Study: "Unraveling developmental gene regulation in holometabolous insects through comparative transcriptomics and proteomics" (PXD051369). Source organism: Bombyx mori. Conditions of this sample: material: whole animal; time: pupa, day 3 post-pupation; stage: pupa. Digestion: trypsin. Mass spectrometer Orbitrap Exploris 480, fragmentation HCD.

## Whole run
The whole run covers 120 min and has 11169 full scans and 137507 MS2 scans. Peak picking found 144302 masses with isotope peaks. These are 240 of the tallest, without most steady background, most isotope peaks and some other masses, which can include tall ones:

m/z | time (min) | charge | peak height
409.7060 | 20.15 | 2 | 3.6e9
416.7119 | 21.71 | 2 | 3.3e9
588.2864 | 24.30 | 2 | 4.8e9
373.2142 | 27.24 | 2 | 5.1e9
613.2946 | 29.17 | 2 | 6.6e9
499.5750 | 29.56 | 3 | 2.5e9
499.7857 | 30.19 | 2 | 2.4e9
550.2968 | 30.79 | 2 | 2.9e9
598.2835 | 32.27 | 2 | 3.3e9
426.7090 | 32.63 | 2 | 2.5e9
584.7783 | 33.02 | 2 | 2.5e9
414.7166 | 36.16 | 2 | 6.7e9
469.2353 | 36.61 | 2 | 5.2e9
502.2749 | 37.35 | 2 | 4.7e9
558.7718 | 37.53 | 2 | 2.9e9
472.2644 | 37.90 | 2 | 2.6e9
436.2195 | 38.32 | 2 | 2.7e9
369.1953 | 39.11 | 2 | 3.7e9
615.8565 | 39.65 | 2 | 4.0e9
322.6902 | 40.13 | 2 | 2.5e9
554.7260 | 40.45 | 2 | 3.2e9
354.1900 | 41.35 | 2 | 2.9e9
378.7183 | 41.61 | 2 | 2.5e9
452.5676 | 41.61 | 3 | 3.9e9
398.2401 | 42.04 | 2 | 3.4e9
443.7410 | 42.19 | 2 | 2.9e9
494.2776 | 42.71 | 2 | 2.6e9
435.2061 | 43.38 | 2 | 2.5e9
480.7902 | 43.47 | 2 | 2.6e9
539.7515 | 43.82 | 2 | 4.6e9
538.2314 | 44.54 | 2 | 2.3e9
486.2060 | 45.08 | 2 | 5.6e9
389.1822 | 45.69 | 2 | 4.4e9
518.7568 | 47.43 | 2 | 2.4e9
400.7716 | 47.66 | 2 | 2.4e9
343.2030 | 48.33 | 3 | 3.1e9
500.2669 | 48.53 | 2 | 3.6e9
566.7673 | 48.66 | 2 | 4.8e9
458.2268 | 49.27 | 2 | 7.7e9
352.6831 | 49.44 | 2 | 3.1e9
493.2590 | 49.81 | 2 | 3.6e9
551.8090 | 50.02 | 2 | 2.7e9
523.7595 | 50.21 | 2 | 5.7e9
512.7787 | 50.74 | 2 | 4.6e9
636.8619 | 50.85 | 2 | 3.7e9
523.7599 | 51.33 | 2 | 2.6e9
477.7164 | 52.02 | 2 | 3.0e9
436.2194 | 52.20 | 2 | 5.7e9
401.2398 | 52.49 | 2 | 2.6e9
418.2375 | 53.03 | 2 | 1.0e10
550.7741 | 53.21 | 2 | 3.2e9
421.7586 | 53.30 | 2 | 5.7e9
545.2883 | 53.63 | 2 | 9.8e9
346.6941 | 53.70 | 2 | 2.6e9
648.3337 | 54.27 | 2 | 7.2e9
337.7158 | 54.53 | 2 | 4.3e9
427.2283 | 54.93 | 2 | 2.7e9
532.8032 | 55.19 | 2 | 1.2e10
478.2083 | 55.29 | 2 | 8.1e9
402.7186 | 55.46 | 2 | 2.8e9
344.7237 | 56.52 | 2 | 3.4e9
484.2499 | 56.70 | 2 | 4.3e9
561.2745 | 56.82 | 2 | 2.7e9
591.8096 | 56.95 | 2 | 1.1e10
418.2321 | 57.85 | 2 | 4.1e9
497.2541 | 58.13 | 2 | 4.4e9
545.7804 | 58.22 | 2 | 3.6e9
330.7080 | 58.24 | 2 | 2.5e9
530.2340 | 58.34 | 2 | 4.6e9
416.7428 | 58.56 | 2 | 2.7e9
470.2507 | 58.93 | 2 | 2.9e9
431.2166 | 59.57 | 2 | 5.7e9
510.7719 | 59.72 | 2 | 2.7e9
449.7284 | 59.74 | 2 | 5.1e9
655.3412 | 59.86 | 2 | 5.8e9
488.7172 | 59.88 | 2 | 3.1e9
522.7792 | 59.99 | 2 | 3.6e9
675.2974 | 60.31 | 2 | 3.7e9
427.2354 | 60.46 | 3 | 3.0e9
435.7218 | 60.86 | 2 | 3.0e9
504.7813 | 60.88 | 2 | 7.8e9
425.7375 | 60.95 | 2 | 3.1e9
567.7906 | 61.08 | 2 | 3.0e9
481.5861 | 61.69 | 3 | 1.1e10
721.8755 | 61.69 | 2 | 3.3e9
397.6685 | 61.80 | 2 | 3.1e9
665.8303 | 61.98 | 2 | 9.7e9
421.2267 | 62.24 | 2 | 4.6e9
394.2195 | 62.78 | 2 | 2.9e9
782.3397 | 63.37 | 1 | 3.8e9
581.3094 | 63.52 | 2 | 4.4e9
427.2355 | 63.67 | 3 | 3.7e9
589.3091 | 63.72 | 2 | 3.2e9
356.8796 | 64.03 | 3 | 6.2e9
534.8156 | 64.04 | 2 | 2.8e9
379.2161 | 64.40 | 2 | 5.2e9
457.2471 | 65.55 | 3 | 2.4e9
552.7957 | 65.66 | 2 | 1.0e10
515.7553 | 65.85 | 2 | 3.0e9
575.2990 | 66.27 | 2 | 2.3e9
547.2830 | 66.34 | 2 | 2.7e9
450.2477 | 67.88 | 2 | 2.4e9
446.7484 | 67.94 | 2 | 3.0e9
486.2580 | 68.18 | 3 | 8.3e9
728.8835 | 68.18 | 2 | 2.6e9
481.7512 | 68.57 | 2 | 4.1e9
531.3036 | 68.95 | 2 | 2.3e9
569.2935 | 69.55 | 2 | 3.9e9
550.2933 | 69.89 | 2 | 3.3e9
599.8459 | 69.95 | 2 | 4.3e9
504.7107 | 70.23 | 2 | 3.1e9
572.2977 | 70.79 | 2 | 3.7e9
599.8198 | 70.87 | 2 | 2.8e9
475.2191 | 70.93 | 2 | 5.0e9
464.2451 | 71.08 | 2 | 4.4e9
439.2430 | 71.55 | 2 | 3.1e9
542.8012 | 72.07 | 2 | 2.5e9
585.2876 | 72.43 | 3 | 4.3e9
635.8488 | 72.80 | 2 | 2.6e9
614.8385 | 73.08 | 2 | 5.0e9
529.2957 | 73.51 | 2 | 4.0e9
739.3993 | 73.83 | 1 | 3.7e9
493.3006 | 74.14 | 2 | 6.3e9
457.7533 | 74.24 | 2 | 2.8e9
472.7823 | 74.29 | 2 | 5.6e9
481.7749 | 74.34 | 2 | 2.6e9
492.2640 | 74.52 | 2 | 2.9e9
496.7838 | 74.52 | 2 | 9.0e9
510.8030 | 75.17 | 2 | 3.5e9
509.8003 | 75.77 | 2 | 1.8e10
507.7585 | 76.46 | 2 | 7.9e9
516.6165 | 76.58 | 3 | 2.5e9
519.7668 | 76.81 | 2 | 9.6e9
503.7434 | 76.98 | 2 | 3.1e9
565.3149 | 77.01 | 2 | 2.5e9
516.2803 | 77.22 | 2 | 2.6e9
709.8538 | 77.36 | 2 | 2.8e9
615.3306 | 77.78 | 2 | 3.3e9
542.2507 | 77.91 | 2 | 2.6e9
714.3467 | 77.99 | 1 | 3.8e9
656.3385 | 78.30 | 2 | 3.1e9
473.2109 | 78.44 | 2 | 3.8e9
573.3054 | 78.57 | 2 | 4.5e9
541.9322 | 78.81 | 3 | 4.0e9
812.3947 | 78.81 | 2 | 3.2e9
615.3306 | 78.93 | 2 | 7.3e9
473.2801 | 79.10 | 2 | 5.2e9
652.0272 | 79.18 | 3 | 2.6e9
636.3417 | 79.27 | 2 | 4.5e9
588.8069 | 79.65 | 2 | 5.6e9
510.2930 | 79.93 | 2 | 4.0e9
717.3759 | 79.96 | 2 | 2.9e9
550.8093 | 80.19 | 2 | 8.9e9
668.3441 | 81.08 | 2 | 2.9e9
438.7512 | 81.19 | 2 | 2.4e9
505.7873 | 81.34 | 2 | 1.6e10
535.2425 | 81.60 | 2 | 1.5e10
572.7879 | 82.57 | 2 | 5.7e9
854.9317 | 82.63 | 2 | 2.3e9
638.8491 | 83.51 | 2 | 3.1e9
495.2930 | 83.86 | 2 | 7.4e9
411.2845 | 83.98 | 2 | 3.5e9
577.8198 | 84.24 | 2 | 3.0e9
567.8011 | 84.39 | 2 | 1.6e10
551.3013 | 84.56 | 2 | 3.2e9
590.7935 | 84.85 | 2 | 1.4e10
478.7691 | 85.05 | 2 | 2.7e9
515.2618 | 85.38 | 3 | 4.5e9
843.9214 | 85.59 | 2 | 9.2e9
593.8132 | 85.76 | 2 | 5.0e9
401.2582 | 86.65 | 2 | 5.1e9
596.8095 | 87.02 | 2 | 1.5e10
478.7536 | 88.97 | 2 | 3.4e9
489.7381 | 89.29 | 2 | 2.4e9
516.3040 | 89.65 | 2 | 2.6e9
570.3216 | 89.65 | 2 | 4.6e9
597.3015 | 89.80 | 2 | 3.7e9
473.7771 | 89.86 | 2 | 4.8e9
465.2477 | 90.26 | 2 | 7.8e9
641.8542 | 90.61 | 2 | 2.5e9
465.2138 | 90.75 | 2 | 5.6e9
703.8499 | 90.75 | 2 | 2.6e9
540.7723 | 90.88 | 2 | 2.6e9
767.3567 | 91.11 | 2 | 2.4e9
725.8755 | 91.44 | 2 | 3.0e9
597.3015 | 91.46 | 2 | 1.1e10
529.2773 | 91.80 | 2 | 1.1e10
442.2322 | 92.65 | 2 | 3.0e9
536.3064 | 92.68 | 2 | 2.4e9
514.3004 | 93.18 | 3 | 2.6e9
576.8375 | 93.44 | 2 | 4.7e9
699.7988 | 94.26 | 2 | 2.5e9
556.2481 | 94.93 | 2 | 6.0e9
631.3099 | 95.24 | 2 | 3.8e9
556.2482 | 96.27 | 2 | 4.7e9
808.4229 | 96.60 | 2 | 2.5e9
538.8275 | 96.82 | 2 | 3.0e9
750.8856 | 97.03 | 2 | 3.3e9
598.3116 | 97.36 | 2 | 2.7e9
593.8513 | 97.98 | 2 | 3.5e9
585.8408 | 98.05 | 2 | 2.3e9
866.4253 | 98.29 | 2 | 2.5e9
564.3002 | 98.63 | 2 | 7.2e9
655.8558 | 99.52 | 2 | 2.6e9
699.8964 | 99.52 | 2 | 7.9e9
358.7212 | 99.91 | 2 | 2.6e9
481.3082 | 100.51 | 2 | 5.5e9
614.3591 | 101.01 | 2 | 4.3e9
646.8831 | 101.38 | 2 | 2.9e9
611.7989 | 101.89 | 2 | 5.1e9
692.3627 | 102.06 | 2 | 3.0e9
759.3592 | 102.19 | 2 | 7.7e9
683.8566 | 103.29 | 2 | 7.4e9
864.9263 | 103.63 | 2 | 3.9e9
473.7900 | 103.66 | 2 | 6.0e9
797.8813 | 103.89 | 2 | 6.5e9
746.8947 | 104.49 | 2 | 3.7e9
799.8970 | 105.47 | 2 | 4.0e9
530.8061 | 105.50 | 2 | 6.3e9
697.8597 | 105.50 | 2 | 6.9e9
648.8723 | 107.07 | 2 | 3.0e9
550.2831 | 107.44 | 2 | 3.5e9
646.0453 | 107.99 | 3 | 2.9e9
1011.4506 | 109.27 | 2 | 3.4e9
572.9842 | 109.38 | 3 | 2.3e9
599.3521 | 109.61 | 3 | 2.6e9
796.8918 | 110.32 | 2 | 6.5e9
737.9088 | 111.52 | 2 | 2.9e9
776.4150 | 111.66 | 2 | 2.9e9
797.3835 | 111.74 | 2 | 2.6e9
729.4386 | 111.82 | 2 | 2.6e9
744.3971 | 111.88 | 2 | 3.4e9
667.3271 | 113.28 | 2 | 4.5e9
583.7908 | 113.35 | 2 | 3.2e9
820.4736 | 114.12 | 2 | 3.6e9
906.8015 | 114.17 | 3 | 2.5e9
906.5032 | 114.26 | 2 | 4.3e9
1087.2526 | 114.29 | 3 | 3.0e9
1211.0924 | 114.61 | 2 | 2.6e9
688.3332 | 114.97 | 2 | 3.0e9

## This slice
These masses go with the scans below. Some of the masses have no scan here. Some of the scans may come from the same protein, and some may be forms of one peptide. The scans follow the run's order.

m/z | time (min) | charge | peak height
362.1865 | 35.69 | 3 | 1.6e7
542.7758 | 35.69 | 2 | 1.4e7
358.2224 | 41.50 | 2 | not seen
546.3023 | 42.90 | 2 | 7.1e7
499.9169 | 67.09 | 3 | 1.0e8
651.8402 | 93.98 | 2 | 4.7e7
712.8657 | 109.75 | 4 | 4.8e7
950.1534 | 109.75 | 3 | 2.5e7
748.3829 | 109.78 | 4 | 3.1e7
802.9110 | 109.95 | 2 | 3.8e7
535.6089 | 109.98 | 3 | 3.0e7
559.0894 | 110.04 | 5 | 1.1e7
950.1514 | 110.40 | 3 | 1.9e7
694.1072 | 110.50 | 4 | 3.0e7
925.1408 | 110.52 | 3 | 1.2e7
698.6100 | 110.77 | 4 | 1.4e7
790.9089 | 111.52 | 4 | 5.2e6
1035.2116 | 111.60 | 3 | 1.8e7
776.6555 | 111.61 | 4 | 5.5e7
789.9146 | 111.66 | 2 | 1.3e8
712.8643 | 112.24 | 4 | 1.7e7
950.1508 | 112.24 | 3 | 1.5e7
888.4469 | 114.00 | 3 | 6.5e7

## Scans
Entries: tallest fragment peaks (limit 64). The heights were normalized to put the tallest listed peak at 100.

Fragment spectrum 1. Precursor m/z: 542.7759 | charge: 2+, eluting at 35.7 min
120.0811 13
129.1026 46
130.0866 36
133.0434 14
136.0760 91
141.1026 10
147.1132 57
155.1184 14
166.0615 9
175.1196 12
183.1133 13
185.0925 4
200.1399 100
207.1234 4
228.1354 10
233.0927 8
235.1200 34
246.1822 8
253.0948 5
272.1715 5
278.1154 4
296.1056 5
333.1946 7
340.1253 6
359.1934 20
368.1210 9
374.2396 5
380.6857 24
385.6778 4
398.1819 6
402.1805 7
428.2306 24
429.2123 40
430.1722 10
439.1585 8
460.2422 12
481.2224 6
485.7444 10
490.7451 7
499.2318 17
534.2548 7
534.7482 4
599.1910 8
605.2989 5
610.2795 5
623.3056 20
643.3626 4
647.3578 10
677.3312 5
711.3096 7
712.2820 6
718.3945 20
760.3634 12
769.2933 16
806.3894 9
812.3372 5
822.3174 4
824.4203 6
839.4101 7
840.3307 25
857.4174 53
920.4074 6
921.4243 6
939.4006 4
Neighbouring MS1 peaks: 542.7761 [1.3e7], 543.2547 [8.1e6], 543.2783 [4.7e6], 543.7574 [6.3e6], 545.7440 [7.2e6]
Peak assignments: 129.1026 y1-H2O; 130.0866 y1-NH3; 136.0760 Y immonium; 147.1132 y1; 200.1399 a2; 207.1234 int PH-CO; 228.1354 b2; 235.1200 int PH; 359.1934 y3; 380.6857 y6(2+); 398.1819 int PHY; 402.1805 int HYT; 429.2123 y7(2+); 460.2422 y4; 499.2318 int PHYT; 605.2989 y5-H2O; 623.3056 y5; 711.3096 int PHYTPD; 760.3634 y6; 806.3894 b7-NH3; 839.4101 y7-H2O; 857.4174 y7
Candidate sequences:
1) NIPHYTPDK, 99%
From: Arylphorin (100862800, G9I6Y1)

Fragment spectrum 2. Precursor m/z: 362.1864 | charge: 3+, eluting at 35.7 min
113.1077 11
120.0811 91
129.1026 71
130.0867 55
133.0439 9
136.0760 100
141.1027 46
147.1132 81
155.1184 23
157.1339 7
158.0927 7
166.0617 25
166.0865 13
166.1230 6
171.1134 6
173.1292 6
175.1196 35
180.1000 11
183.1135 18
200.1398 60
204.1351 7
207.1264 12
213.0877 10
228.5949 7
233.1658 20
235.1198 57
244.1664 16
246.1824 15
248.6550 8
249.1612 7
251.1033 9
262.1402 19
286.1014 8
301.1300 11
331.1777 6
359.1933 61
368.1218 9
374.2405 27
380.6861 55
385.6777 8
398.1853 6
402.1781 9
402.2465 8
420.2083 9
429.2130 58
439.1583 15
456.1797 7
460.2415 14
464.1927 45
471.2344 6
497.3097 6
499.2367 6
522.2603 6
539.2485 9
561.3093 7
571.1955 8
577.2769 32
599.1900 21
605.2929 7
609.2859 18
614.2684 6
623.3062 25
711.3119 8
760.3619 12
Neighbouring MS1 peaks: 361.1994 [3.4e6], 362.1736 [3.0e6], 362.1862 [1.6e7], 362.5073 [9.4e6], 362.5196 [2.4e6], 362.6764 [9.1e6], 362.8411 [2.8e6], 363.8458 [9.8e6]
The same neutral mass as scan 1, in a different charge state and at about the same time. Shared peaks include that scan's y1, y3, y4, y5, y6, y6(2+) and y7(2+).
Peak assignments: 129.1026 y1-H2O; 130.0867 y1-NH3; 136.0760 Y immonium; 147.1132 y1; 180.1000 y3(2+); 200.1398 a2; 207.1264 int PH-CO; 213.0877 int PD; 235.1198 int PH; 262.1402 y2; 301.1300 int HY; 359.1933 y3; 380.6861 y6(2+); 398.1853 int PHY; 402.1781 int HYT; 420.2083 y7-H2O(2+); 429.2130 y7(2+); 460.2415 y4; 605.2929 y5-H2O; 623.3062 y5; 711.3119 int PHYTPD; 760.3619 y6
Candidate sequences:
1) NIPHYTPDK, 99%
From: Arylphorin (100862800, G9I6Y1)

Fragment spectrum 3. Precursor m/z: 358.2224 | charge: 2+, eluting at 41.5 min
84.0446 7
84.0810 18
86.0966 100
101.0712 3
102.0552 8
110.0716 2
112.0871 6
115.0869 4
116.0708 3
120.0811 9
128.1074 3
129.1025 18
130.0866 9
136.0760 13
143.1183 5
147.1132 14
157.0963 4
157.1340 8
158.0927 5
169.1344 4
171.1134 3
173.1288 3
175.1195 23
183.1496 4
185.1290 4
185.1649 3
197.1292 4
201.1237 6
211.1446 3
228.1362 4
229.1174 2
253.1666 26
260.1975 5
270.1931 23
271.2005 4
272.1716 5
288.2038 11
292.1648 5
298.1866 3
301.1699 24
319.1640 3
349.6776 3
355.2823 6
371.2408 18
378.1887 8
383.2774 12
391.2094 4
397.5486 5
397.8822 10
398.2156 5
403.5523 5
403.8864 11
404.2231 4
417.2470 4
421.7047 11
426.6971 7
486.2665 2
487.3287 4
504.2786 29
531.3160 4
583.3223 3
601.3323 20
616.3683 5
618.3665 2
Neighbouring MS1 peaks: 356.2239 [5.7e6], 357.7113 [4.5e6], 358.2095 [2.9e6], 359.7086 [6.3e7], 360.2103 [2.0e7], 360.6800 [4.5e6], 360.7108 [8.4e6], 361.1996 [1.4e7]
Peak assignments: none made
Candidate sequences: unassigned

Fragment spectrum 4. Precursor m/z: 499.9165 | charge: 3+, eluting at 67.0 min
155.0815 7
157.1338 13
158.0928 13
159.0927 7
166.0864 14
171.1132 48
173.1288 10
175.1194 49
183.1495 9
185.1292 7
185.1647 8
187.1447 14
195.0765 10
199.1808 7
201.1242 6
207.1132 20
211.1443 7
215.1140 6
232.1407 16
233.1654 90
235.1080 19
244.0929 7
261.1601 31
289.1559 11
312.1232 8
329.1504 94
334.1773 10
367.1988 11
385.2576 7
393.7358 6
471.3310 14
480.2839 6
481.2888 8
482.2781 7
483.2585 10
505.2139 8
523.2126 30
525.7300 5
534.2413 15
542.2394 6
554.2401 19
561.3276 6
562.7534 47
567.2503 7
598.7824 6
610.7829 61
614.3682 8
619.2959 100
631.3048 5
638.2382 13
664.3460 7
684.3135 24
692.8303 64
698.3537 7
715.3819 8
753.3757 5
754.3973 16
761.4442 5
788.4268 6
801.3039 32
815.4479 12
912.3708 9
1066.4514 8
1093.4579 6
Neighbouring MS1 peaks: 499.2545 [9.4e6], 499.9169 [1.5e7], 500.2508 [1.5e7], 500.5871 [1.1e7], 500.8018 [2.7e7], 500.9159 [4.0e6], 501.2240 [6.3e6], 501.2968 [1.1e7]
Peak assignments: none made
Candidate sequences: no peptide assigned

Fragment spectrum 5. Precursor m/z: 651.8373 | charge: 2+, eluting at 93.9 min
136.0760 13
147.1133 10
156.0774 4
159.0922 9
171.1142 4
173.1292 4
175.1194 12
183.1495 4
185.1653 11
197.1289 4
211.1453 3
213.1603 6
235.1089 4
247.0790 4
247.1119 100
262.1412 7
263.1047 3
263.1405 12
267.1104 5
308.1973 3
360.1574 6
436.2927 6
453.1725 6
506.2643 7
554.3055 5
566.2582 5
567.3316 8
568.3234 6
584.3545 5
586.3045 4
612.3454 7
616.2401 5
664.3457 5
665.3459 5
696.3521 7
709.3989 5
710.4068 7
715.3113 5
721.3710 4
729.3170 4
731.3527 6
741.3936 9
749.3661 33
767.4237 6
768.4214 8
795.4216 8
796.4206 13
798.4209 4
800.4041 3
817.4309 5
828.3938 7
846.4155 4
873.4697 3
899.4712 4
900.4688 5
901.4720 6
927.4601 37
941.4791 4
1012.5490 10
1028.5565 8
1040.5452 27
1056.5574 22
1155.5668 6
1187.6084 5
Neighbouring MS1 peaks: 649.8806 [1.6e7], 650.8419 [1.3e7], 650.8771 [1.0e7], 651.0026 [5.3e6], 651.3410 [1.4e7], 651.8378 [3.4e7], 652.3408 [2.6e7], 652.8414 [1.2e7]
Peak assignments: 136.0760 Y immonium; 185.1653 a2; 213.1603 b2; 263.1405 y2; 453.1725 int HEGE; 584.3545 a5; 612.3454 b5; 741.3936 b6; 798.4209 b7; 828.3938 y7; 899.4712 a8; 927.4601 b8; 1012.5490 a9; 1040.5452 b9; 1187.6084 b10
Candidate sequences:
1) VLVYHEGELFP, 90%
From: Arylphorin (100862800, G9I6Y1)

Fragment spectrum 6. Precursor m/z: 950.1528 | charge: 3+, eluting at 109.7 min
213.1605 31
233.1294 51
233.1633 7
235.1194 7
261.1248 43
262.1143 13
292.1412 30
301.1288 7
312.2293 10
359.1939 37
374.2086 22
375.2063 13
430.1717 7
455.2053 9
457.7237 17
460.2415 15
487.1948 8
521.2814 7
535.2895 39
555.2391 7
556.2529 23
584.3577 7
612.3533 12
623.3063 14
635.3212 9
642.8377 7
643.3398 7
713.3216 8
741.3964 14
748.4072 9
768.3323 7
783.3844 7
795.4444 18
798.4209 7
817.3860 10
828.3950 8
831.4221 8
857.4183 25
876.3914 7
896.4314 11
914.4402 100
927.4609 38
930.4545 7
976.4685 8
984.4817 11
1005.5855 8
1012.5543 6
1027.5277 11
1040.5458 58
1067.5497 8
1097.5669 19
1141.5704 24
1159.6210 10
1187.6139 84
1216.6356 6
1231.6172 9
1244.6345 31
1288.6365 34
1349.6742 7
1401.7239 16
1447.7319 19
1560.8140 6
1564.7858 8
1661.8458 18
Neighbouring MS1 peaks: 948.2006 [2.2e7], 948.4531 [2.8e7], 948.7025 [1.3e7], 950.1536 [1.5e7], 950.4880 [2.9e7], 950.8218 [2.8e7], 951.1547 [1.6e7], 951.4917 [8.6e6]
Compared with scan 5, this peptide measures about 1545.78 Da heavier. The peaks in common include scan 5's b2, b5, b6, b7, b8, b9 and b10.
Peak assignments: 213.1605 b2; 233.1294 int PY-CO; 261.1248 int PY; 292.1412 int PH[Carbamidomethyl]; 301.1288 int YH; 312.2293 b3; 359.1939 y3; 374.2086 int PYL; 375.2063 int LFN; 430.1717 int YHE; 455.2053 int PH[Carbamidomethyl]Y; 457.7237 y7(2+); 460.2415 y4; 487.1948 int YHEG; 521.2814 int LFPY; 556.2529 int PH[Carbamidomethyl]YT; 584.3577 a5; 612.3533 b5; 623.3063 y5; 635.3212 int PYLFN; 642.8377 b11(2+); 643.3398 b11(2+) isotope; 741.3964 b6; 748.4072 int PYLFNI; 768.3323 int PH[Carbamidomethyl]YTPD; 798.4209 b7; 817.3860 y6; 831.4221 y13(2+); 896.4314 y7-H2O; 914.4402 y7; 927.4609 b8; 1012.5543 a9; 1027.5277 y8; 1040.5458 b9; 1141.5704 y9; 1159.6210 a10; 1187.6139 b10; 1288.6365 y10; 1401.7239 y11; 1447.7319 b12; 1560.8140 b13; 1564.7858 y12; 1661.8458 y13
Candidate sequences:
1) VLVYHEGELFPYLFNIPH[Carbamidomethyl]YTPDK, 90%
From: Arylphorin (100862800, G9I6Y1)

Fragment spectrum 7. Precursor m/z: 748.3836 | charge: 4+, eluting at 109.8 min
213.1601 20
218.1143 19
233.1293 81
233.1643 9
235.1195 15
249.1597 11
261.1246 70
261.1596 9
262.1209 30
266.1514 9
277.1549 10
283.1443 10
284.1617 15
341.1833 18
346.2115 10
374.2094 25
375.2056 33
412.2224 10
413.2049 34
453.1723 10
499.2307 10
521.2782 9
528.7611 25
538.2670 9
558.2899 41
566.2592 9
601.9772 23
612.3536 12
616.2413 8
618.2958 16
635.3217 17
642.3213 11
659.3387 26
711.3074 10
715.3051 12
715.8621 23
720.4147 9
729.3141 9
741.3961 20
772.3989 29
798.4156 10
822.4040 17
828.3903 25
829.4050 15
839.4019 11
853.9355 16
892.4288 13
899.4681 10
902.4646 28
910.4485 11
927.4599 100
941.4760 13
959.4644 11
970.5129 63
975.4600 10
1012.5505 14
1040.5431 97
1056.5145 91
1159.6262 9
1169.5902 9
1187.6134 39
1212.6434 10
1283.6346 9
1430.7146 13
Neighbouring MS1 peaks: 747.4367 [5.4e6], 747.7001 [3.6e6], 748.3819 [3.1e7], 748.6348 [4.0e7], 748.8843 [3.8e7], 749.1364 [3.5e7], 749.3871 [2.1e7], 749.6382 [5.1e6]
Compared with scan 6, this peptide measures about 142.07 Da heavier. Recurring here: scan 6's b2, b5, b6, b7, b8, b9 and b10. Moved by the same mass, divided by the ion's charge: that scan's y6 to 959.4644 (y8 here), y7 to 1056.5145 (y9 here), y7(2+) to 528.7611 (y9(2+) here), y8 to 1169.5902 (y10 here), y9 to 1283.6346 (y11 here).
Peak assignments: 213.1601 b2; 218.1143 y2; 233.1293 int PY-CO; 233.1643 int LF-CO; 235.1195 int PH; 249.1597 int YL-CO; 261.1246 int PY; 261.1596 int LF; 262.1209 int FN; 277.1549 int YL; 341.1833 int PDK; 346.2115 y3; 374.2094 int PYL; 375.2056 int LFN; 412.2224 int PDKA; 453.1723 int HEGE; 499.2307 int PHYT; 521.2782 int LFPY; 528.7611 y9(2+); 538.2670 int YLFN; 558.2899 y5; 601.9772 y15(3+); 612.3536 b5; 635.3217 int PYLFN; 642.3213 y11(2+); 659.3387 y6; 711.3074 int PHYTPD; 715.8621 y12(2+); 741.3961 b6; 772.3989 y13(2+); 798.4156 b7; 822.4040 y7; 853.9355 y14(2+); 899.4681 a8; 902.4646 y15(2+); 927.4599 b8; 959.4644 y8; 1012.5505 a9; 1040.5431 b9; 1056.5145 y9; 1159.6262 a10; 1169.5902 y10; 1187.6134 b10; 1283.6346 y11; 1430.7146 y12
Candidate sequences:
1) VLVYHEGELFPYLFNIPHYTPDKAQ, 99%
From: Arylphorin (100862800, G9I6Y1)

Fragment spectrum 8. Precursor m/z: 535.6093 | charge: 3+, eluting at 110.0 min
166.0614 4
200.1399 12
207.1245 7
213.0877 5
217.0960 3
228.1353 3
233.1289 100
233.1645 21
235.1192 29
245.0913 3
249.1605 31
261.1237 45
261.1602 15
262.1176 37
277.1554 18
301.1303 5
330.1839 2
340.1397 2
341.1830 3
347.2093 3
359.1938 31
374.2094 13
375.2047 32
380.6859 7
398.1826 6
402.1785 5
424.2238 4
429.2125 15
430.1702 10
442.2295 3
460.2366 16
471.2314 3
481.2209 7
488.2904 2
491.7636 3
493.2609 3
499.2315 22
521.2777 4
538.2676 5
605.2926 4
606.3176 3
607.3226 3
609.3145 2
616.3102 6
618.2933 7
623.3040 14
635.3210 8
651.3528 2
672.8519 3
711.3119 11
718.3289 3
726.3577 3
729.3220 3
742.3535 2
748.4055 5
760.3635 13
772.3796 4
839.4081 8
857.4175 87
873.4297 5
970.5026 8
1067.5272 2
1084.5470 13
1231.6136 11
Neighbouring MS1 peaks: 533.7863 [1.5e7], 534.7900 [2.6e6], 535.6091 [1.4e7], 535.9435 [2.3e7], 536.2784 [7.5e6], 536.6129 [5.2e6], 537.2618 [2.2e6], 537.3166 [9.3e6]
Compared with scan 2, this peptide measures about 520.27 Da heavier. The peaks in common include scan 2's y3, y4, y5, y6, y6(2+) and y7(2+).
Peak assignments: 200.1399 int NI-CO; 207.1245 int PH-CO; 213.0877 int PD; 228.1353 int NI; 233.1289 a2; 233.1645 int LF-CO; 235.1192 int PH; 249.1605 int YL-CO; 261.1237 b2; 261.1602 int LF; 262.1176 int FN; 277.1554 int YL; 301.1303 int HY; 341.1830 y3-H2O; 359.1938 y3; 374.2094 b3; 375.2047 int LFN; 380.6859 y6(2+); 398.1826 int PHY; 402.1785 int HYT; 424.2238 int YLF; 429.2125 y7(2+); 442.2295 y4-H2O; 460.2366 y4; 488.2904 int LFNI; 491.7636 b8(2+); 499.2315 int PHYT; 521.2777 b4; 538.2676 int YLFN; 605.2926 y5-H2O; 607.3226 a5; 616.3102 y10(2+); 618.2933 b5-NH3; 623.3040 y5; 635.3210 b5; 672.8519 y11(2+); 711.3119 int PHYTPD; 742.3535 y6-H2O; 748.4055 b6; 760.3635 y6; 839.4081 y7-H2O; 857.4175 y7; 970.5026 y8; 1067.5272 y9-NH3; 1084.5470 y9; 1231.6136 y10
Candidate sequences:
1) PYLFNIPHYTPDK, 99%
From: Arylphorin (100862800, G9I6Y1)

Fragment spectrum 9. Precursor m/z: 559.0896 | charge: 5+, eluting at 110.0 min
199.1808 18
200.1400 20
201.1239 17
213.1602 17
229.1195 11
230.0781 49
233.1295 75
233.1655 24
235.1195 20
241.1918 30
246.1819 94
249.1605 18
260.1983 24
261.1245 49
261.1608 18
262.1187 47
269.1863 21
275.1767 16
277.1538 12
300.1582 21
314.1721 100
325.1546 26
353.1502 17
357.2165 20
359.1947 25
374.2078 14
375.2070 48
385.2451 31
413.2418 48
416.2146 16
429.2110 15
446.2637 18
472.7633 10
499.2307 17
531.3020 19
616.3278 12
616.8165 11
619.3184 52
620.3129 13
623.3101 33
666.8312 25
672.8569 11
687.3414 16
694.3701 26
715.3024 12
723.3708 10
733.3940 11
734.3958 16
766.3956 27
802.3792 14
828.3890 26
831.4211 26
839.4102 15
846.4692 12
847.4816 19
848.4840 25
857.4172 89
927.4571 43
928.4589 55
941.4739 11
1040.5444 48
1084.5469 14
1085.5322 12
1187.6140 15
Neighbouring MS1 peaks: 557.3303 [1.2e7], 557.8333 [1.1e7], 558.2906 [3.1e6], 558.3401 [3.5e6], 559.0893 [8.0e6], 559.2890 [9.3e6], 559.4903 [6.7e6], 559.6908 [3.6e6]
Against scan 6, this peptide measures about 57.02 Da lighter. The peaks in common include scan 6's b2, b8, b9, b10, y3 and y5. Moved by the same mass, divided by the ion's charge: scan 6's y7 to 857.4172, y7(2+) to 429.2110, y9 to 1084.5469.
Peak assignments: 213.1602 b2; 359.1947 y3; 429.2110 y7(2+); 623.3101 y5; 672.8569 y11(2+); 839.4102 y7-H2O; 857.4172 y7; 927.4571 b8; 1040.5444 b9; 1084.5469 y9; 1187.6140 b10
Candidate sequences:
1) VLVYHEGELFPYLFNIPHYTPDK, 90%
From: Arylphorin (100862800, G9I6Y1)

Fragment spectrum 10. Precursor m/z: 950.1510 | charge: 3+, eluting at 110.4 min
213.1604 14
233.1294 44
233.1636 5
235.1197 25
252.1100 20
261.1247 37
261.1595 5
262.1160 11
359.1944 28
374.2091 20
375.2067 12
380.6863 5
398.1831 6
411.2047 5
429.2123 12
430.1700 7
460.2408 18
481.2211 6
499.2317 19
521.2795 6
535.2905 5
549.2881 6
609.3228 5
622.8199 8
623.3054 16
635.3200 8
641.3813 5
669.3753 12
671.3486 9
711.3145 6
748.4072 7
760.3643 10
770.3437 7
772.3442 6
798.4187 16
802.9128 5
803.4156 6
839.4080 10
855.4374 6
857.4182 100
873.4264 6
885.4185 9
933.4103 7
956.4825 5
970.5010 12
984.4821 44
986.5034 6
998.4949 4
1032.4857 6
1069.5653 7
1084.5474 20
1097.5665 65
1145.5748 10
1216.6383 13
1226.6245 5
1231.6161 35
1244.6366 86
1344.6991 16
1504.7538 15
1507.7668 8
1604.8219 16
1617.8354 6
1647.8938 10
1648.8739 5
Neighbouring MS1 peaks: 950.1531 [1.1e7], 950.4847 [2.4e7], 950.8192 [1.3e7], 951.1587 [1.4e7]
Same precursor as scan 6. A modification may sit on another residue here, which would move the fragments between the two sites. Shared peaks include scan 6's b2, y3, y4 and y5.
Peak assignments: 213.1604 b2; 233.1294 int PY-CO; 233.1636 int LF-CO; 235.1197 int PH; 261.1247 int PY; 261.1595 int LF; 359.1944 y3; 374.2091 int PYL; 375.2067 int LFN; 380.6863 y6(2+); 398.1831 int PHY; 429.2123 y7(2+); 460.2408 y4; 499.2317 int PHYT; 521.2795 int LFPY; 549.2881 b9(2+); 622.8199 b10(2+); 623.3054 y5; 635.3200 int PYLFN; 641.3813 a5; 669.3753 b5; 671.3486 b11(2+); 711.3145 int PHYTPD; 748.4072 int PYLFNI; 760.3643 y6; 798.4187 b6; 802.9128 y13(2+); 803.4156 y13(2+) isotope; 839.4080 y7-H2O; 855.4374 b7; 857.4182 y7; 956.4825 a8; 970.5010 y8; 984.4821 b8; 1069.5653 a9; 1084.5474 y9; 1097.5665 b9; 1216.6383 a10; 1226.6245 b10-H2O; 1231.6161 y10; 1244.6366 b10; 1344.6991 y11; 1504.7538 b12; 1507.7668 y12; 1604.8219 y13; 1617.8354 b13
Candidate sequences:
1) VLVYH[Carbamidomethyl]EGELFPYLFNIPHYTPDK, 70%
From: Arylphorin (100862800, G9I6Y1), if the peptide is right

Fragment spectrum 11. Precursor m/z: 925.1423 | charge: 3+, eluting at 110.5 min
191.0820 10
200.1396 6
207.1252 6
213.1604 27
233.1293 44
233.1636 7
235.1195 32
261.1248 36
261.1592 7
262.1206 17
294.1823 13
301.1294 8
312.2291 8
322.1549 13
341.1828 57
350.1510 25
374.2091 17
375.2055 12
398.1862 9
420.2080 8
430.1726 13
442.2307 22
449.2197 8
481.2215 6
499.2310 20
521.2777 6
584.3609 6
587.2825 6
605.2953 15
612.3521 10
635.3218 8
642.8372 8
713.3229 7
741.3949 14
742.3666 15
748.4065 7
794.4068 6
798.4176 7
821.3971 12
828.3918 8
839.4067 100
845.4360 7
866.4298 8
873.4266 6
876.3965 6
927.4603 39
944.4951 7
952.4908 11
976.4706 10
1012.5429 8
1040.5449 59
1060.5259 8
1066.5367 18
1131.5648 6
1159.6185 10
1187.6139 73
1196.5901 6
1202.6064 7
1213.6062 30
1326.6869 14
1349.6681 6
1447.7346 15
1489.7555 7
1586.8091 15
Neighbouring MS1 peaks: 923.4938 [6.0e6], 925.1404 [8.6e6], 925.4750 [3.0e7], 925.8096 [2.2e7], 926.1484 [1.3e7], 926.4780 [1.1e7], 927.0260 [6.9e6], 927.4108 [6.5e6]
Against scan 9, the neutral mass is about 18.01 Da lighter. The peaks in common include that scan's b2, b8, b9 and b10. Shifted by that mass, divided by the ion's charge: scan 9's y3 to 341.1828, y5 to 605.2953, y7 to 839.4067, y7(2+) to 420.2080, y9 to 1066.5367.
Peak assignments: 207.1252 int PH-CO; 213.1604 b2; 233.1293 int PY-CO; 233.1636 int LF-CO; 235.1195 int PH; 261.1248 int PY; 261.1592 int LF; 262.1206 int FN; 301.1294 int YH; 312.2291 b3; 341.1828 y3; 374.2091 int PYL; 375.2055 int LFN; 398.1862 int PHY; 420.2080 y7(2+); 430.1726 int YHE; 442.2307 y4; 499.2310 int PHYT; 521.2777 int LFPY; 584.3609 a5; 587.2825 y5-H2O; 605.2953 y5; 612.3521 b5; 635.3218 int PYLFN; 642.8372 b11(2+); 741.3949 b6; 748.4065 int PYLFNI; 798.4176 b7; 821.3971 y7-H2O; 839.4067 y7; 845.4360 b14-H2O(2+); 927.4603 b8; 952.4908 y8; 1012.5429 a9; 1040.5449 b9; 1066.5367 y9; 1159.6185 a10; 1187.6139 b10; 1213.6062 y10; 1326.6869 y11; 1447.7346 b12; 1489.7555 y12; 1586.8091 y13
Candidate sequences:
1) VLVYHEGELFPYLFNIPHYTPD[Dehydrated]K, 85%
From: Arylphorin (100862800, G9I6Y1)

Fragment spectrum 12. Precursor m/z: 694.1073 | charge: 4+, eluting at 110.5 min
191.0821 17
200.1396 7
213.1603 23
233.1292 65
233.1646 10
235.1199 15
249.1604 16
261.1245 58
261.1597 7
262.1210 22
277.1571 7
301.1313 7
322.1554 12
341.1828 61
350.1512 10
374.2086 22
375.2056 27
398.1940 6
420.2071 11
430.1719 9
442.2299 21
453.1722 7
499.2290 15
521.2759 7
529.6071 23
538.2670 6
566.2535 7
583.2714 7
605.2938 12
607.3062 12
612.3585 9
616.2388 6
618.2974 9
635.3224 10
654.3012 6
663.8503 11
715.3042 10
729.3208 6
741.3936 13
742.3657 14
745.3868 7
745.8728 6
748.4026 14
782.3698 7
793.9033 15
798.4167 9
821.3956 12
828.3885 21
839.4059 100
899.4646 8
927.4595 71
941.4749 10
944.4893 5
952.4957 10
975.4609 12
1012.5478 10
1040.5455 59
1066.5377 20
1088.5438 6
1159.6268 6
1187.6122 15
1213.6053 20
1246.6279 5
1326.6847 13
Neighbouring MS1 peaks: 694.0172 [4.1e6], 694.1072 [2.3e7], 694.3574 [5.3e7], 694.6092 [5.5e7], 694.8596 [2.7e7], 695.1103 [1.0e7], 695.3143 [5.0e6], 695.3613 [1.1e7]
Same neutral mass as scan 11, in a different charge state and at about the same time. Recurring here: scan 11's y4, y5, y7, y7(2+), y8, y9, y10 and y11.
Peak assignments: 213.1603 b2; 233.1292 int PY-CO; 233.1646 int LF-CO; 235.1199 int PH; 249.1604 int YL-CO; 261.1245 int PY; 261.1597 int LF; 262.1210 int FN; 277.1571 int YL; 301.1313 int YH; 341.1828 y3; 374.2086 int PYL; 375.2056 int LFN; 420.2071 y7(2+); 430.1719 int YHE; 442.2299 y4; 453.1722 int HEGE; 499.2290 int PHYT; 521.2759 int LFPY; 529.6071 y13(3+); 538.2670 int YLFN; 605.2938 y5; 607.3062 y10(2+); 612.3585 b5; 635.3224 int PYLFN; 663.8503 y11(2+); 741.3936 b6; 745.3868 y12(2+); 748.4026 int PYLFNI; 793.9033 y13(2+); 798.4167 b7; 821.3956 y20(3+); 839.4059 y7; 899.4646 a8; 927.4595 b8; 952.4957 y8; 1012.5478 a9; 1040.5455 b9; 1066.5377 y9; 1187.6122 b10; 1213.6053 y10; 1326.6847 y11
Candidate sequences:
1) VLVYHEGELFPYLFNIPHYTPD[Dehydrated]K, 85%
From: Arylphorin (100862800, G9I6Y1)

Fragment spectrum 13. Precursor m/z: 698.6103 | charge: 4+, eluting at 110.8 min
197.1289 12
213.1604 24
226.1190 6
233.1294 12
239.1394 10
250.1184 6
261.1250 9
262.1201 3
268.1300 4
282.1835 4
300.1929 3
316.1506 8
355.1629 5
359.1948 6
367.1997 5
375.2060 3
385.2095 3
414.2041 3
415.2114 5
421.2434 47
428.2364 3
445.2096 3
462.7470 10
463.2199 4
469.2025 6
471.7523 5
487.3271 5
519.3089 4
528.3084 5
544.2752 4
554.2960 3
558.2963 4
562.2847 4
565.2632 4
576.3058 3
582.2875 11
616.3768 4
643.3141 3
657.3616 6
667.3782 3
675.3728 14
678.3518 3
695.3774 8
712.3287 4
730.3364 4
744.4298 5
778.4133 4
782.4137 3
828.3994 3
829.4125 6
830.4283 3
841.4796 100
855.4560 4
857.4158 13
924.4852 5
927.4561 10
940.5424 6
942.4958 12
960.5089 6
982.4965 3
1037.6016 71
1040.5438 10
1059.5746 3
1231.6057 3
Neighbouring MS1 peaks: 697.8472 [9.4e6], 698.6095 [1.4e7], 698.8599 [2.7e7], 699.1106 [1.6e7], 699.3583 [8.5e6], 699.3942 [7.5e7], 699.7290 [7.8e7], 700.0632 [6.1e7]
The same neutral mass as scan 9, in a different charge state. Shared peaks include that scan's b2, b8, b9, y3 and y7.
Peak assignments: 213.1604 b2; 359.1948 y3; 857.4158 y7; 924.4852 y15-NH3(2+); 927.4561 b8; 1040.5438 b9; 1231.6057 y10
Candidate sequences:
1) VLVYHEGELFPYLFNIPHYTPDK, 90%
From: Arylphorin (100862800, G9I6Y1)

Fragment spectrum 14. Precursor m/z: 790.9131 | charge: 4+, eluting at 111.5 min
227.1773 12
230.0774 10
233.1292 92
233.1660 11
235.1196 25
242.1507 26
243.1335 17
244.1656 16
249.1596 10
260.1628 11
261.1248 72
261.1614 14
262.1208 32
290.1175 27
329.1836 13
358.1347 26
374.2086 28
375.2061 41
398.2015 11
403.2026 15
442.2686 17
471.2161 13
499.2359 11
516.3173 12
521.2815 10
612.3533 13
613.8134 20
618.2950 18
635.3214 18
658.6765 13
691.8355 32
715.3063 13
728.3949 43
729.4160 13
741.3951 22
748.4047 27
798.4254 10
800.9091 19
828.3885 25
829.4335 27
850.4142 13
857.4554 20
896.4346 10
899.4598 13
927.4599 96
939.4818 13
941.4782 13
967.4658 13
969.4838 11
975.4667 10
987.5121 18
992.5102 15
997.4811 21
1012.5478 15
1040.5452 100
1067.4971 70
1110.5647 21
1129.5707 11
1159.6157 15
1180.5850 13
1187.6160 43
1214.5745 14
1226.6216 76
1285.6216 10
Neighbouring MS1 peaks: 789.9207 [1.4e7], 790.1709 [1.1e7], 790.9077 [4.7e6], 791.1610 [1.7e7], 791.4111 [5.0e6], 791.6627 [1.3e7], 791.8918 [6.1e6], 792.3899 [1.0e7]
Relative to scan 7, the neutral mass is about 170.12 Da heavier. Recurring here: scan 7's b5, b6, b7, b8, b9 and b10. Shifted by that mass: that scan's y3 to 516.3173 (y4 here), y5 to 728.3949 (y6 here), y7 to 992.5102 (y8 here), y8 to 1129.5707 (y9 here), y9 to 1226.6216 (y10 here).
Peak assignments: 242.1507 y2-H2O; 243.1335 y2-NH3; 260.1628 y2; 374.2086 int PYL; 375.2061 int LFN; 516.3173 y4; 521.2815 int LFPY; 612.3533 b5; 613.8134 y10(2+); 635.3214 int PYLFN; 658.6765 y16(3+); 728.3949 y6; 741.3951 b6; 748.4047 int PYLFNI; 798.4254 b7; 800.9091 y13(2+); 857.4554 y14(2+); 899.4598 a8; 927.4599 b8; 987.5121 y16(2+); 992.5102 y8; 1012.5478 a9; 1040.5452 b9; 1129.5707 y9; 1159.6157 a10; 1187.6160 b10; 1226.6216 y10
Candidate sequences:
1) VLVYHEGELFPYLFNIPHYTPDK[Carbamidomethyl]AQL, 70%
From: Arylphorin (100862800, G9I6Y1), if the peptide is right

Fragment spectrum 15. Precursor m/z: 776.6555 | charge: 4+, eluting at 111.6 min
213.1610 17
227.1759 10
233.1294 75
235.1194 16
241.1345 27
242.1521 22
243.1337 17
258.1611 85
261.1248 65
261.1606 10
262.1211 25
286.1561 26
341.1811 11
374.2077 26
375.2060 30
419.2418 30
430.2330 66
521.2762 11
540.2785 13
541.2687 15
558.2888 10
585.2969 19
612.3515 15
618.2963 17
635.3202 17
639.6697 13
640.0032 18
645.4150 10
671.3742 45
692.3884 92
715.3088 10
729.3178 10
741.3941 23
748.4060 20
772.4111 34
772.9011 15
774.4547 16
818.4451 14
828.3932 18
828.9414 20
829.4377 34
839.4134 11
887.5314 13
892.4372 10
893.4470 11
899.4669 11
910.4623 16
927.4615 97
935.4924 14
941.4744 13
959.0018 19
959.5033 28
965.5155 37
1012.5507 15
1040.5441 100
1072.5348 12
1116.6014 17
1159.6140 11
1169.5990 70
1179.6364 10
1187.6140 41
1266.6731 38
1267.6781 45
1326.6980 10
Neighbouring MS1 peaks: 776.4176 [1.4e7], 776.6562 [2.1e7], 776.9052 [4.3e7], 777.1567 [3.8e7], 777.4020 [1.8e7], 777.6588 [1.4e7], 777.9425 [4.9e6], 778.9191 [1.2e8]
Relative to scan 7, the neutral mass is about 113.09 Da heavier. Shared peaks include scan 7's b2, b5, b6, b8, b9 and b10. Shifted by that mass, divided by the ion's charge: scan 7's y5 to 671.3742 (y6 here), y7 to 935.4924 (y8 here), y8 to 1072.5348 (y9 here), y9 to 1169.5990 (y10 here), y9(2+) to 585.2969 (y10(2+) here).
Peak assignments: 213.1610 b2; 242.1521 y2-H2O; 243.1337 y2-NH3; 341.1811 int PDK; 374.2077 int PYL; 375.2060 int LFN; 521.2762 int LFPY; 540.2785 int PDKAQ; 585.2969 y10(2+); 612.3515 b5; 635.3202 int PYLFN; 639.6697 y16(3+); 640.0032 y16(3+) isotope; 671.3742 y6; 741.3941 b6; 748.4060 int PYLFNI; 828.9414 y14(2+); 829.4377 y14(2+) isotope; 899.4669 a8; 927.4615 b8; 935.4924 y8; 959.0018 y16(2+); 959.5033 b16-NH3(2+); 1012.5507 a9; 1040.5441 b9; 1072.5348 y9; 1159.6140 a10; 1169.5990 y10; 1187.6140 b10
Candidate sequences:
1) VLVYHEGELFPYLFNIPHYTPDKAQL, 99%
From: Arylphorin (100862800, G9I6Y1)
Probable second peptide in the scan: WVSTIFFLQPEGK [z=2] - 286.1561 b2; 430.2330 y4; 558.2888 y5; 818.4451 y7; 965.5155 y8; 1179.6364 y10; 1266.6731 y11

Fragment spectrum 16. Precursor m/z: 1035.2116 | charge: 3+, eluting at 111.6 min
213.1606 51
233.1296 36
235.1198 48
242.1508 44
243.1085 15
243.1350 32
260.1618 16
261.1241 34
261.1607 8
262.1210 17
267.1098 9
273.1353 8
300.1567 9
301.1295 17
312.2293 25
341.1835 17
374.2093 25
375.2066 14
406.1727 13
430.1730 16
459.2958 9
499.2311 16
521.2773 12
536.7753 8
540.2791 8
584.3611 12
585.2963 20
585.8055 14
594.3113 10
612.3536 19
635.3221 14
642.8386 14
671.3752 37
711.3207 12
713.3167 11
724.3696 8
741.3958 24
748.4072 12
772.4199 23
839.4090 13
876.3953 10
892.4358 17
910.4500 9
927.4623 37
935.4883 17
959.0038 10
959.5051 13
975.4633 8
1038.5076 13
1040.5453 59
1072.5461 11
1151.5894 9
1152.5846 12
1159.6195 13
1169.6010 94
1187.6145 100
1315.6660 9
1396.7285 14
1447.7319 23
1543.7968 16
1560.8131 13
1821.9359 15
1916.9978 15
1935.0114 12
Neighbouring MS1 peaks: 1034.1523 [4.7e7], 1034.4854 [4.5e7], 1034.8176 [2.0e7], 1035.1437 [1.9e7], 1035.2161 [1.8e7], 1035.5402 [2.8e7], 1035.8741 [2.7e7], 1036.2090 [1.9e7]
Same neutral mass as scan 15, in a different charge state and at about the same time. The peaks in common include that scan's b8, b9, b10, y6, y8, y9, y10 and y16(2+).
Peak assignments: 213.1606 b2; 233.1296 int PY-CO; 235.1198 int PH; 242.1508 y2-H2O; 243.1350 y2-NH3; 260.1618 y2; 261.1241 int PY; 261.1607 int LF; 262.1210 int FN; 267.1098 int HE; 273.1353 int YH-CO; 300.1567 int GEL; 301.1295 int YH; 312.2293 b3; 341.1835 int PDK; 374.2093 int PYL; 375.2066 int LFN; 430.1730 int YHE; 459.2958 y4; 499.2311 int PHYT; 521.2773 int LFPY; 536.7753 y9(2+); 540.2791 int PDKAQ; 584.3611 a5; 594.3113 b10(2+); 612.3536 b5; 635.3221 int PYLFN; 642.8386 b11(2+); 671.3752 y6; 724.3696 b12(2+); 741.3958 b6; 748.4072 int PYLFNI; 772.4199 y7; 927.4623 b8; 935.4883 y8; 959.0038 y16(2+); 959.5051 b16-NH3(2+); 1040.5453 b9; 1072.5461 y9; 1151.5894 y10-H2O; 1152.5846 y10-H2O isotope; 1159.6195 a10; 1169.6010 y10; 1187.6145 b10; 1396.7285 y12; 1447.7319 b12; 1543.7968 y13; 1560.8131 b13; 1821.9359 b15; 1916.9978 y16; 1935.0114 b16
Candidate sequences:
1) VLVYHEGELFPYLFNIPHYTPDKAQL, 90%
From: Arylphorin (100862800, G9I6Y1)

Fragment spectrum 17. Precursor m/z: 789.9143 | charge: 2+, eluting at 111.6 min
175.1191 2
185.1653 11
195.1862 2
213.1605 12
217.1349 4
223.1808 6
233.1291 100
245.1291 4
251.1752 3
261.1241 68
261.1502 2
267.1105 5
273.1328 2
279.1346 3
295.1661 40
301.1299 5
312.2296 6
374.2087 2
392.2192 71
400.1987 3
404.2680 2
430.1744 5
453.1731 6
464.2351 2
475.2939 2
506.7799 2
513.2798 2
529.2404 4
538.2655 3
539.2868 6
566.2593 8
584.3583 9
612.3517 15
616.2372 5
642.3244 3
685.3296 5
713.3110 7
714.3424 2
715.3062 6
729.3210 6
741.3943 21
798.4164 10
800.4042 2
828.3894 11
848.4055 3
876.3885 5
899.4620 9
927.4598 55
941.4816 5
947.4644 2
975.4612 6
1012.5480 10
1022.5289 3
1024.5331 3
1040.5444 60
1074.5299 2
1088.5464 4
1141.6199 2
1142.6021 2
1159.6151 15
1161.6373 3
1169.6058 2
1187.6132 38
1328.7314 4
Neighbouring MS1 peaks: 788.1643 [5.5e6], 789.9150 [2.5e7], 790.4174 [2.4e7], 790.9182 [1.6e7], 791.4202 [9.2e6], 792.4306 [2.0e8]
Compared with scan 5, the neutral mass is about 276.15 Da heavier. The peaks in common include scan 5's b2, b5, b6, b7, b8, b9 and b10. Moved by the same mass: scan 5's y2 to 539.2868 (y4 here).
Peak assignments: 185.1653 a2; 213.1605 b2; 217.1349 int FP-CO; 233.1291 int PY-CO; 245.1291 int FP; 261.1241 int PY; 267.1105 int HE; 273.1328 int YH-CO; 295.1661 y2; 301.1299 int YH; 312.2296 b3; 374.2087 y3-H2O; 392.2192 y3; 400.1987 int VYH; 430.1744 int YHE; 453.1731 int HEGE; 464.2351 b8(2+); 475.2939 b4; 513.2798 int LVYH; 529.2404 int VYHE; 539.2868 y4; 584.3583 a5; 612.3517 b5; 741.3943 b6; 798.4164 b7; 899.4620 a8; 927.4598 b8; 1012.5480 a9; 1022.5289 b9-H2O; 1040.5444 b9; 1159.6151 a10; 1169.6058 b10-H2O; 1187.6132 b10
Candidate sequences:
1) VLVYHEGELFPYL, 99%
From: Arylphorin (100862800, G9I6Y1)

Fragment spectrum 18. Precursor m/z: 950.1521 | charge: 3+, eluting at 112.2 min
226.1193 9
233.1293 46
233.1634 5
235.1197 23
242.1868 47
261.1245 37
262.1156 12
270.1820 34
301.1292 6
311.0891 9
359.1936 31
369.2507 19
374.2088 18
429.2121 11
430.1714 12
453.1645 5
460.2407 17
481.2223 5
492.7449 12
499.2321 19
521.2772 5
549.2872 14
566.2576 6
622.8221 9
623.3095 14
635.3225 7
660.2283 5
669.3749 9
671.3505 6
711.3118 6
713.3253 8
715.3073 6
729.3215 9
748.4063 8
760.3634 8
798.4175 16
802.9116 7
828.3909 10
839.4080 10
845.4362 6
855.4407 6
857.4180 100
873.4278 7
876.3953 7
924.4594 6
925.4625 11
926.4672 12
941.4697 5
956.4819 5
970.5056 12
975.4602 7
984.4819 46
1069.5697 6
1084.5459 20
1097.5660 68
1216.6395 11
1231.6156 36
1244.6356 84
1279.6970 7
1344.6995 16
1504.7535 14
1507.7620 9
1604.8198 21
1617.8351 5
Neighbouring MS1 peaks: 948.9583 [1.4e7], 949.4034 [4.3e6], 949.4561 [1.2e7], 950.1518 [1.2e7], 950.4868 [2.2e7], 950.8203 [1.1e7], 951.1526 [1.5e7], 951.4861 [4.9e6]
The same precursor as scan 6, but 2 min later. A modification may sit on another residue here, which would move the fragments between the two sites. Recurring here: that scan's y3, y4 and y5.
Peak assignments: 233.1293 int PY-CO; 235.1197 int PH; 242.1868 a2; 261.1245 int PY; 270.1820 b2; 301.1292 int YH; 359.1936 y3; 369.2507 b3; 374.2088 int PYL; 429.2121 y7(2+); 430.1714 int YHE; 460.2407 y4; 492.7449 b8(2+); 499.2321 int PHYT; 521.2772 int LFPY; 549.2872 b9(2+); 622.8221 b10(2+); 623.3095 y5; 635.3225 int PYLFN; 669.3749 b5; 671.3505 b11(2+); 711.3118 int PHYTPD; 748.4063 int PYLFNI; 760.3634 y6; 798.4175 b6; 802.9116 y13(2+); 839.4080 y7-H2O; 855.4407 b7; 857.4180 y7; 956.4819 a8; 970.5056 y8; 984.4819 b8; 1069.5697 a9; 1084.5459 y9; 1097.5660 b9; 1216.6395 a10; 1231.6156 y10; 1244.6356 b10; 1344.6995 y11; 1504.7535 b12; 1507.7620 y12; 1604.8198 y13; 1617.8351 b13
Candidate sequences:
1) [Carbamidomethyl]-VLVYHEGELFPYLFNIPHYTPDK, 50%
From: Arylphorin (100862800, G9I6Y1), if the peptide is right

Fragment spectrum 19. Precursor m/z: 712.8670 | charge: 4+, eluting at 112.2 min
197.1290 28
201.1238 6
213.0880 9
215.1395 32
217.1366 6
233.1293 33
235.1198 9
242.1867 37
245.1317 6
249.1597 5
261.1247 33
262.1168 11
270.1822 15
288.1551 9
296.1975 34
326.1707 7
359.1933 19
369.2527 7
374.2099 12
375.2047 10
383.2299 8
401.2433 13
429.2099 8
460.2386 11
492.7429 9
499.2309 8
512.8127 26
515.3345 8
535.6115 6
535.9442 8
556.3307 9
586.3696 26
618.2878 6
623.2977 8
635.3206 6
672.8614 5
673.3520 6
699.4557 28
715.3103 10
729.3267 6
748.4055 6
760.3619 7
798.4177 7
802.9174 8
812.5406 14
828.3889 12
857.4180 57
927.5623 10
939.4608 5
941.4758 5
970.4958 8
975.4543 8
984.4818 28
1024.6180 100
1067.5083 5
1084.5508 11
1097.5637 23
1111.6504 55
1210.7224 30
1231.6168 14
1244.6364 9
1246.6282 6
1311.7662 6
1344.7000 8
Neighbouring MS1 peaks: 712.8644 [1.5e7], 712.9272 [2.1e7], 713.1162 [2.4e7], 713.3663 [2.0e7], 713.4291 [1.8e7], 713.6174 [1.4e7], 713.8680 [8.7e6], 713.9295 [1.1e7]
Same neutral mass as scan 6, in a different charge state, but 3 min later. A modification may sit on another residue here, which would move the fragments between the two sites. Shared peaks include scan 6's y3, y4 and y5.
Peak assignments: 242.1867 a2; 270.1822 b2; 359.1933 y3; 369.2527 b3; 374.2099 int PYL; 375.2047 int LFN; 429.2099 y7(2+); 460.2386 y4; 492.7429 b8(2+); 499.2309 int PHYT; 535.6115 y13(3+); 535.9442 y13(3+) isotope; 623.2977 y5; 635.3206 int PYLFN; 672.8614 y11(2+); 748.4055 int PYLFNI; 760.3619 y6; 798.4177 b6; 802.9174 y13(2+); 857.4180 y7; 970.4958 y8; 984.4818 b8; 1067.5083 y9-NH3; 1084.5508 y9; 1097.5637 b9; 1231.6168 y10; 1244.6364 b10; 1344.7000 y11
Candidate sequences:
1) [Carbamidomethyl]-VLVYHEGELFPYLFNIPHYTPDK, 60%
From: Arylphorin (100862800, G9I6Y1), if the peptide is right

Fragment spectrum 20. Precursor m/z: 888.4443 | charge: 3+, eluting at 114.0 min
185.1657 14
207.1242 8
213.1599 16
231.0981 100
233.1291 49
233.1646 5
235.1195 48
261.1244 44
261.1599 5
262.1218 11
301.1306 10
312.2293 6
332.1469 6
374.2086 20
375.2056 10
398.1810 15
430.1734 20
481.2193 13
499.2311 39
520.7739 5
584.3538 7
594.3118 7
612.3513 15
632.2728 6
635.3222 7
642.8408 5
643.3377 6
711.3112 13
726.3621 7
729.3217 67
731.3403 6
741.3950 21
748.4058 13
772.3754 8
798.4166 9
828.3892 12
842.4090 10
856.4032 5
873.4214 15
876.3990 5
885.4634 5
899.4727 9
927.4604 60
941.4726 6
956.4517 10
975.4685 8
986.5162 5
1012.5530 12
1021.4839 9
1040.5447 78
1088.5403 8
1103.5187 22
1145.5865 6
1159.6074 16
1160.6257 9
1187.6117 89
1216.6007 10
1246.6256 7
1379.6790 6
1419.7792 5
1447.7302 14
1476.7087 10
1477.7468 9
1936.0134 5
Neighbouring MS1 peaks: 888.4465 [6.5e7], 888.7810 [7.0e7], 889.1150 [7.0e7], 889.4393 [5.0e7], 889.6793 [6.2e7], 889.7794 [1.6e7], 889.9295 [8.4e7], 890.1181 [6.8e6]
Compared with scan 9, the neutral mass is about 128.10 Da lighter. Recurring here: that scan's b2, b8, b9 and b10. Moved by the same mass: scan 9's y3 to 231.0981 (y2 here), y7 to 729.3217 (y6 here), y9 to 956.4517 (y8 here).
Peak assignments: 185.1657 a2; 207.1242 int PH-CO; 213.1599 b2; 231.0981 y2; 233.1291 int PY-CO; 233.1646 int LF-CO; 235.1195 int PH; 261.1244 int PY; 261.1599 int LF; 262.1218 int FN; 301.1306 int YH; 312.2293 b3; 332.1469 y3; 374.2086 int PYL; 375.2056 int LFN; 398.1810 int PHY; 430.1734 int YHE; 499.2311 int PHYT; 520.7739 b9(2+); 584.3538 a5; 594.3118 b10(2+); 612.3513 b5; 632.2728 y5; 635.3222 int PYLFN; 642.8408 b11(2+); 643.3377 b11(2+) isotope; 711.3112 y6-H2O; 729.3217 y6; 741.3950 b6; 748.4058 int PYLFNI; 798.4166 b7; 842.4090 y7; 927.4604 b8; 956.4517 y8; 1012.5530 a9; 1040.5447 b9; 1103.5187 y9; 1187.6117 b10; 1216.6007 y10; 1379.6790 y11; 1447.7302 b12; 1476.7087 y12
Candidate sequences:
1) VLVYHEGELFPYLFNIPHYTPD, 99%
From: Arylphorin (100862800, G9I6Y1)

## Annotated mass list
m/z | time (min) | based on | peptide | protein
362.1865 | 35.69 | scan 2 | NIPHYTPDK | Arylphorin (G9I6Y1)
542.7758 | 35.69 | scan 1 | NIPHYTPDK | Arylphorin (G9I6Y1)
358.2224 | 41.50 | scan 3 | unknown | -
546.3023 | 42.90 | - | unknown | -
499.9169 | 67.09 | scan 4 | unknown | -
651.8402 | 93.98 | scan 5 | VLVYHEGELFP | Arylphorin (G9I6Y1)
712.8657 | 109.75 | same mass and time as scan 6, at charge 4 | VLVYHEGELFPYLFNIPH[Carbamidomethyl]YTPDK | Arylphorin (G9I6Y1)
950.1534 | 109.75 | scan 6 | VLVYHEGELFPYLFNIPH[Carbamidomethyl]YTPDK | Arylphorin (G9I6Y1)
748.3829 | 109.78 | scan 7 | VLVYHEGELFPYLFNIPHYTPDKAQ | Arylphorin (G9I6Y1)
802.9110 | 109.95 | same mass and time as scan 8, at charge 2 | PYLFNIPHYTPDK | Arylphorin (G9I6Y1)
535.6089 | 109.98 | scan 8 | PYLFNIPHYTPDK | Arylphorin (G9I6Y1)
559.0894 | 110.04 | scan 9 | VLVYHEGELFPYLFNIPHYTPDK | Arylphorin (G9I6Y1)
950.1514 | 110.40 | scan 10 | VLVYH[Carbamidomethyl]EGELFPYLFNIPHYTPDK (uncertain) | Arylphorin (G9I6Y1), if the peptide is right
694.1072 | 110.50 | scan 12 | VLVYHEGELFPYLFNIPHYTPD[Dehydrated]K | Arylphorin (G9I6Y1)
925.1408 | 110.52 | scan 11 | VLVYHEGELFPYLFNIPHYTPD[Dehydrated]K | Arylphorin (G9I6Y1)
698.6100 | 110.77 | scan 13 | VLVYHEGELFPYLFNIPHYTPDK | Arylphorin (G9I6Y1)
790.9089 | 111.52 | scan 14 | VLVYHEGELFPYLFNIPHYTPDK[Carbamidomethyl]AQL (uncertain) | Arylphorin (G9I6Y1), if the peptide is right
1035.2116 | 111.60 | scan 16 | VLVYHEGELFPYLFNIPHYTPDKAQL | Arylphorin (G9I6Y1)
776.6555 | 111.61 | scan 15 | VLVYHEGELFPYLFNIPHYTPDKAQL | Arylphorin (G9I6Y1)
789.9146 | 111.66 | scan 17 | VLVYHEGELFPYL | Arylphorin (G9I6Y1)
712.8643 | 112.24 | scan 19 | [Carbamidomethyl]-VLVYHEGELFPYLFNIPHYTPDK (uncertain) | Arylphorin (G9I6Y1), if the peptide is right
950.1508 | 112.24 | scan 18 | [Carbamidomethyl]-VLVYHEGELFPYLFNIPHYTPDK (uncertain) | Arylphorin (G9I6Y1), if the peptide is right
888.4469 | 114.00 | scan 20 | VLVYHEGELFPYLFNIPHYTPD | Arylphorin (G9I6Y1)

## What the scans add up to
- Scans 1, 2, 5, 6, 7, 8, 9, 11, 12, 13, 15, 16, 17 and 20: 8 peptides of Arylphorin (100862800, G9I6Y1). These scans cover residues 671-696 of its 696 residues. Scans 10, 14, 18 and 19 may belong here too.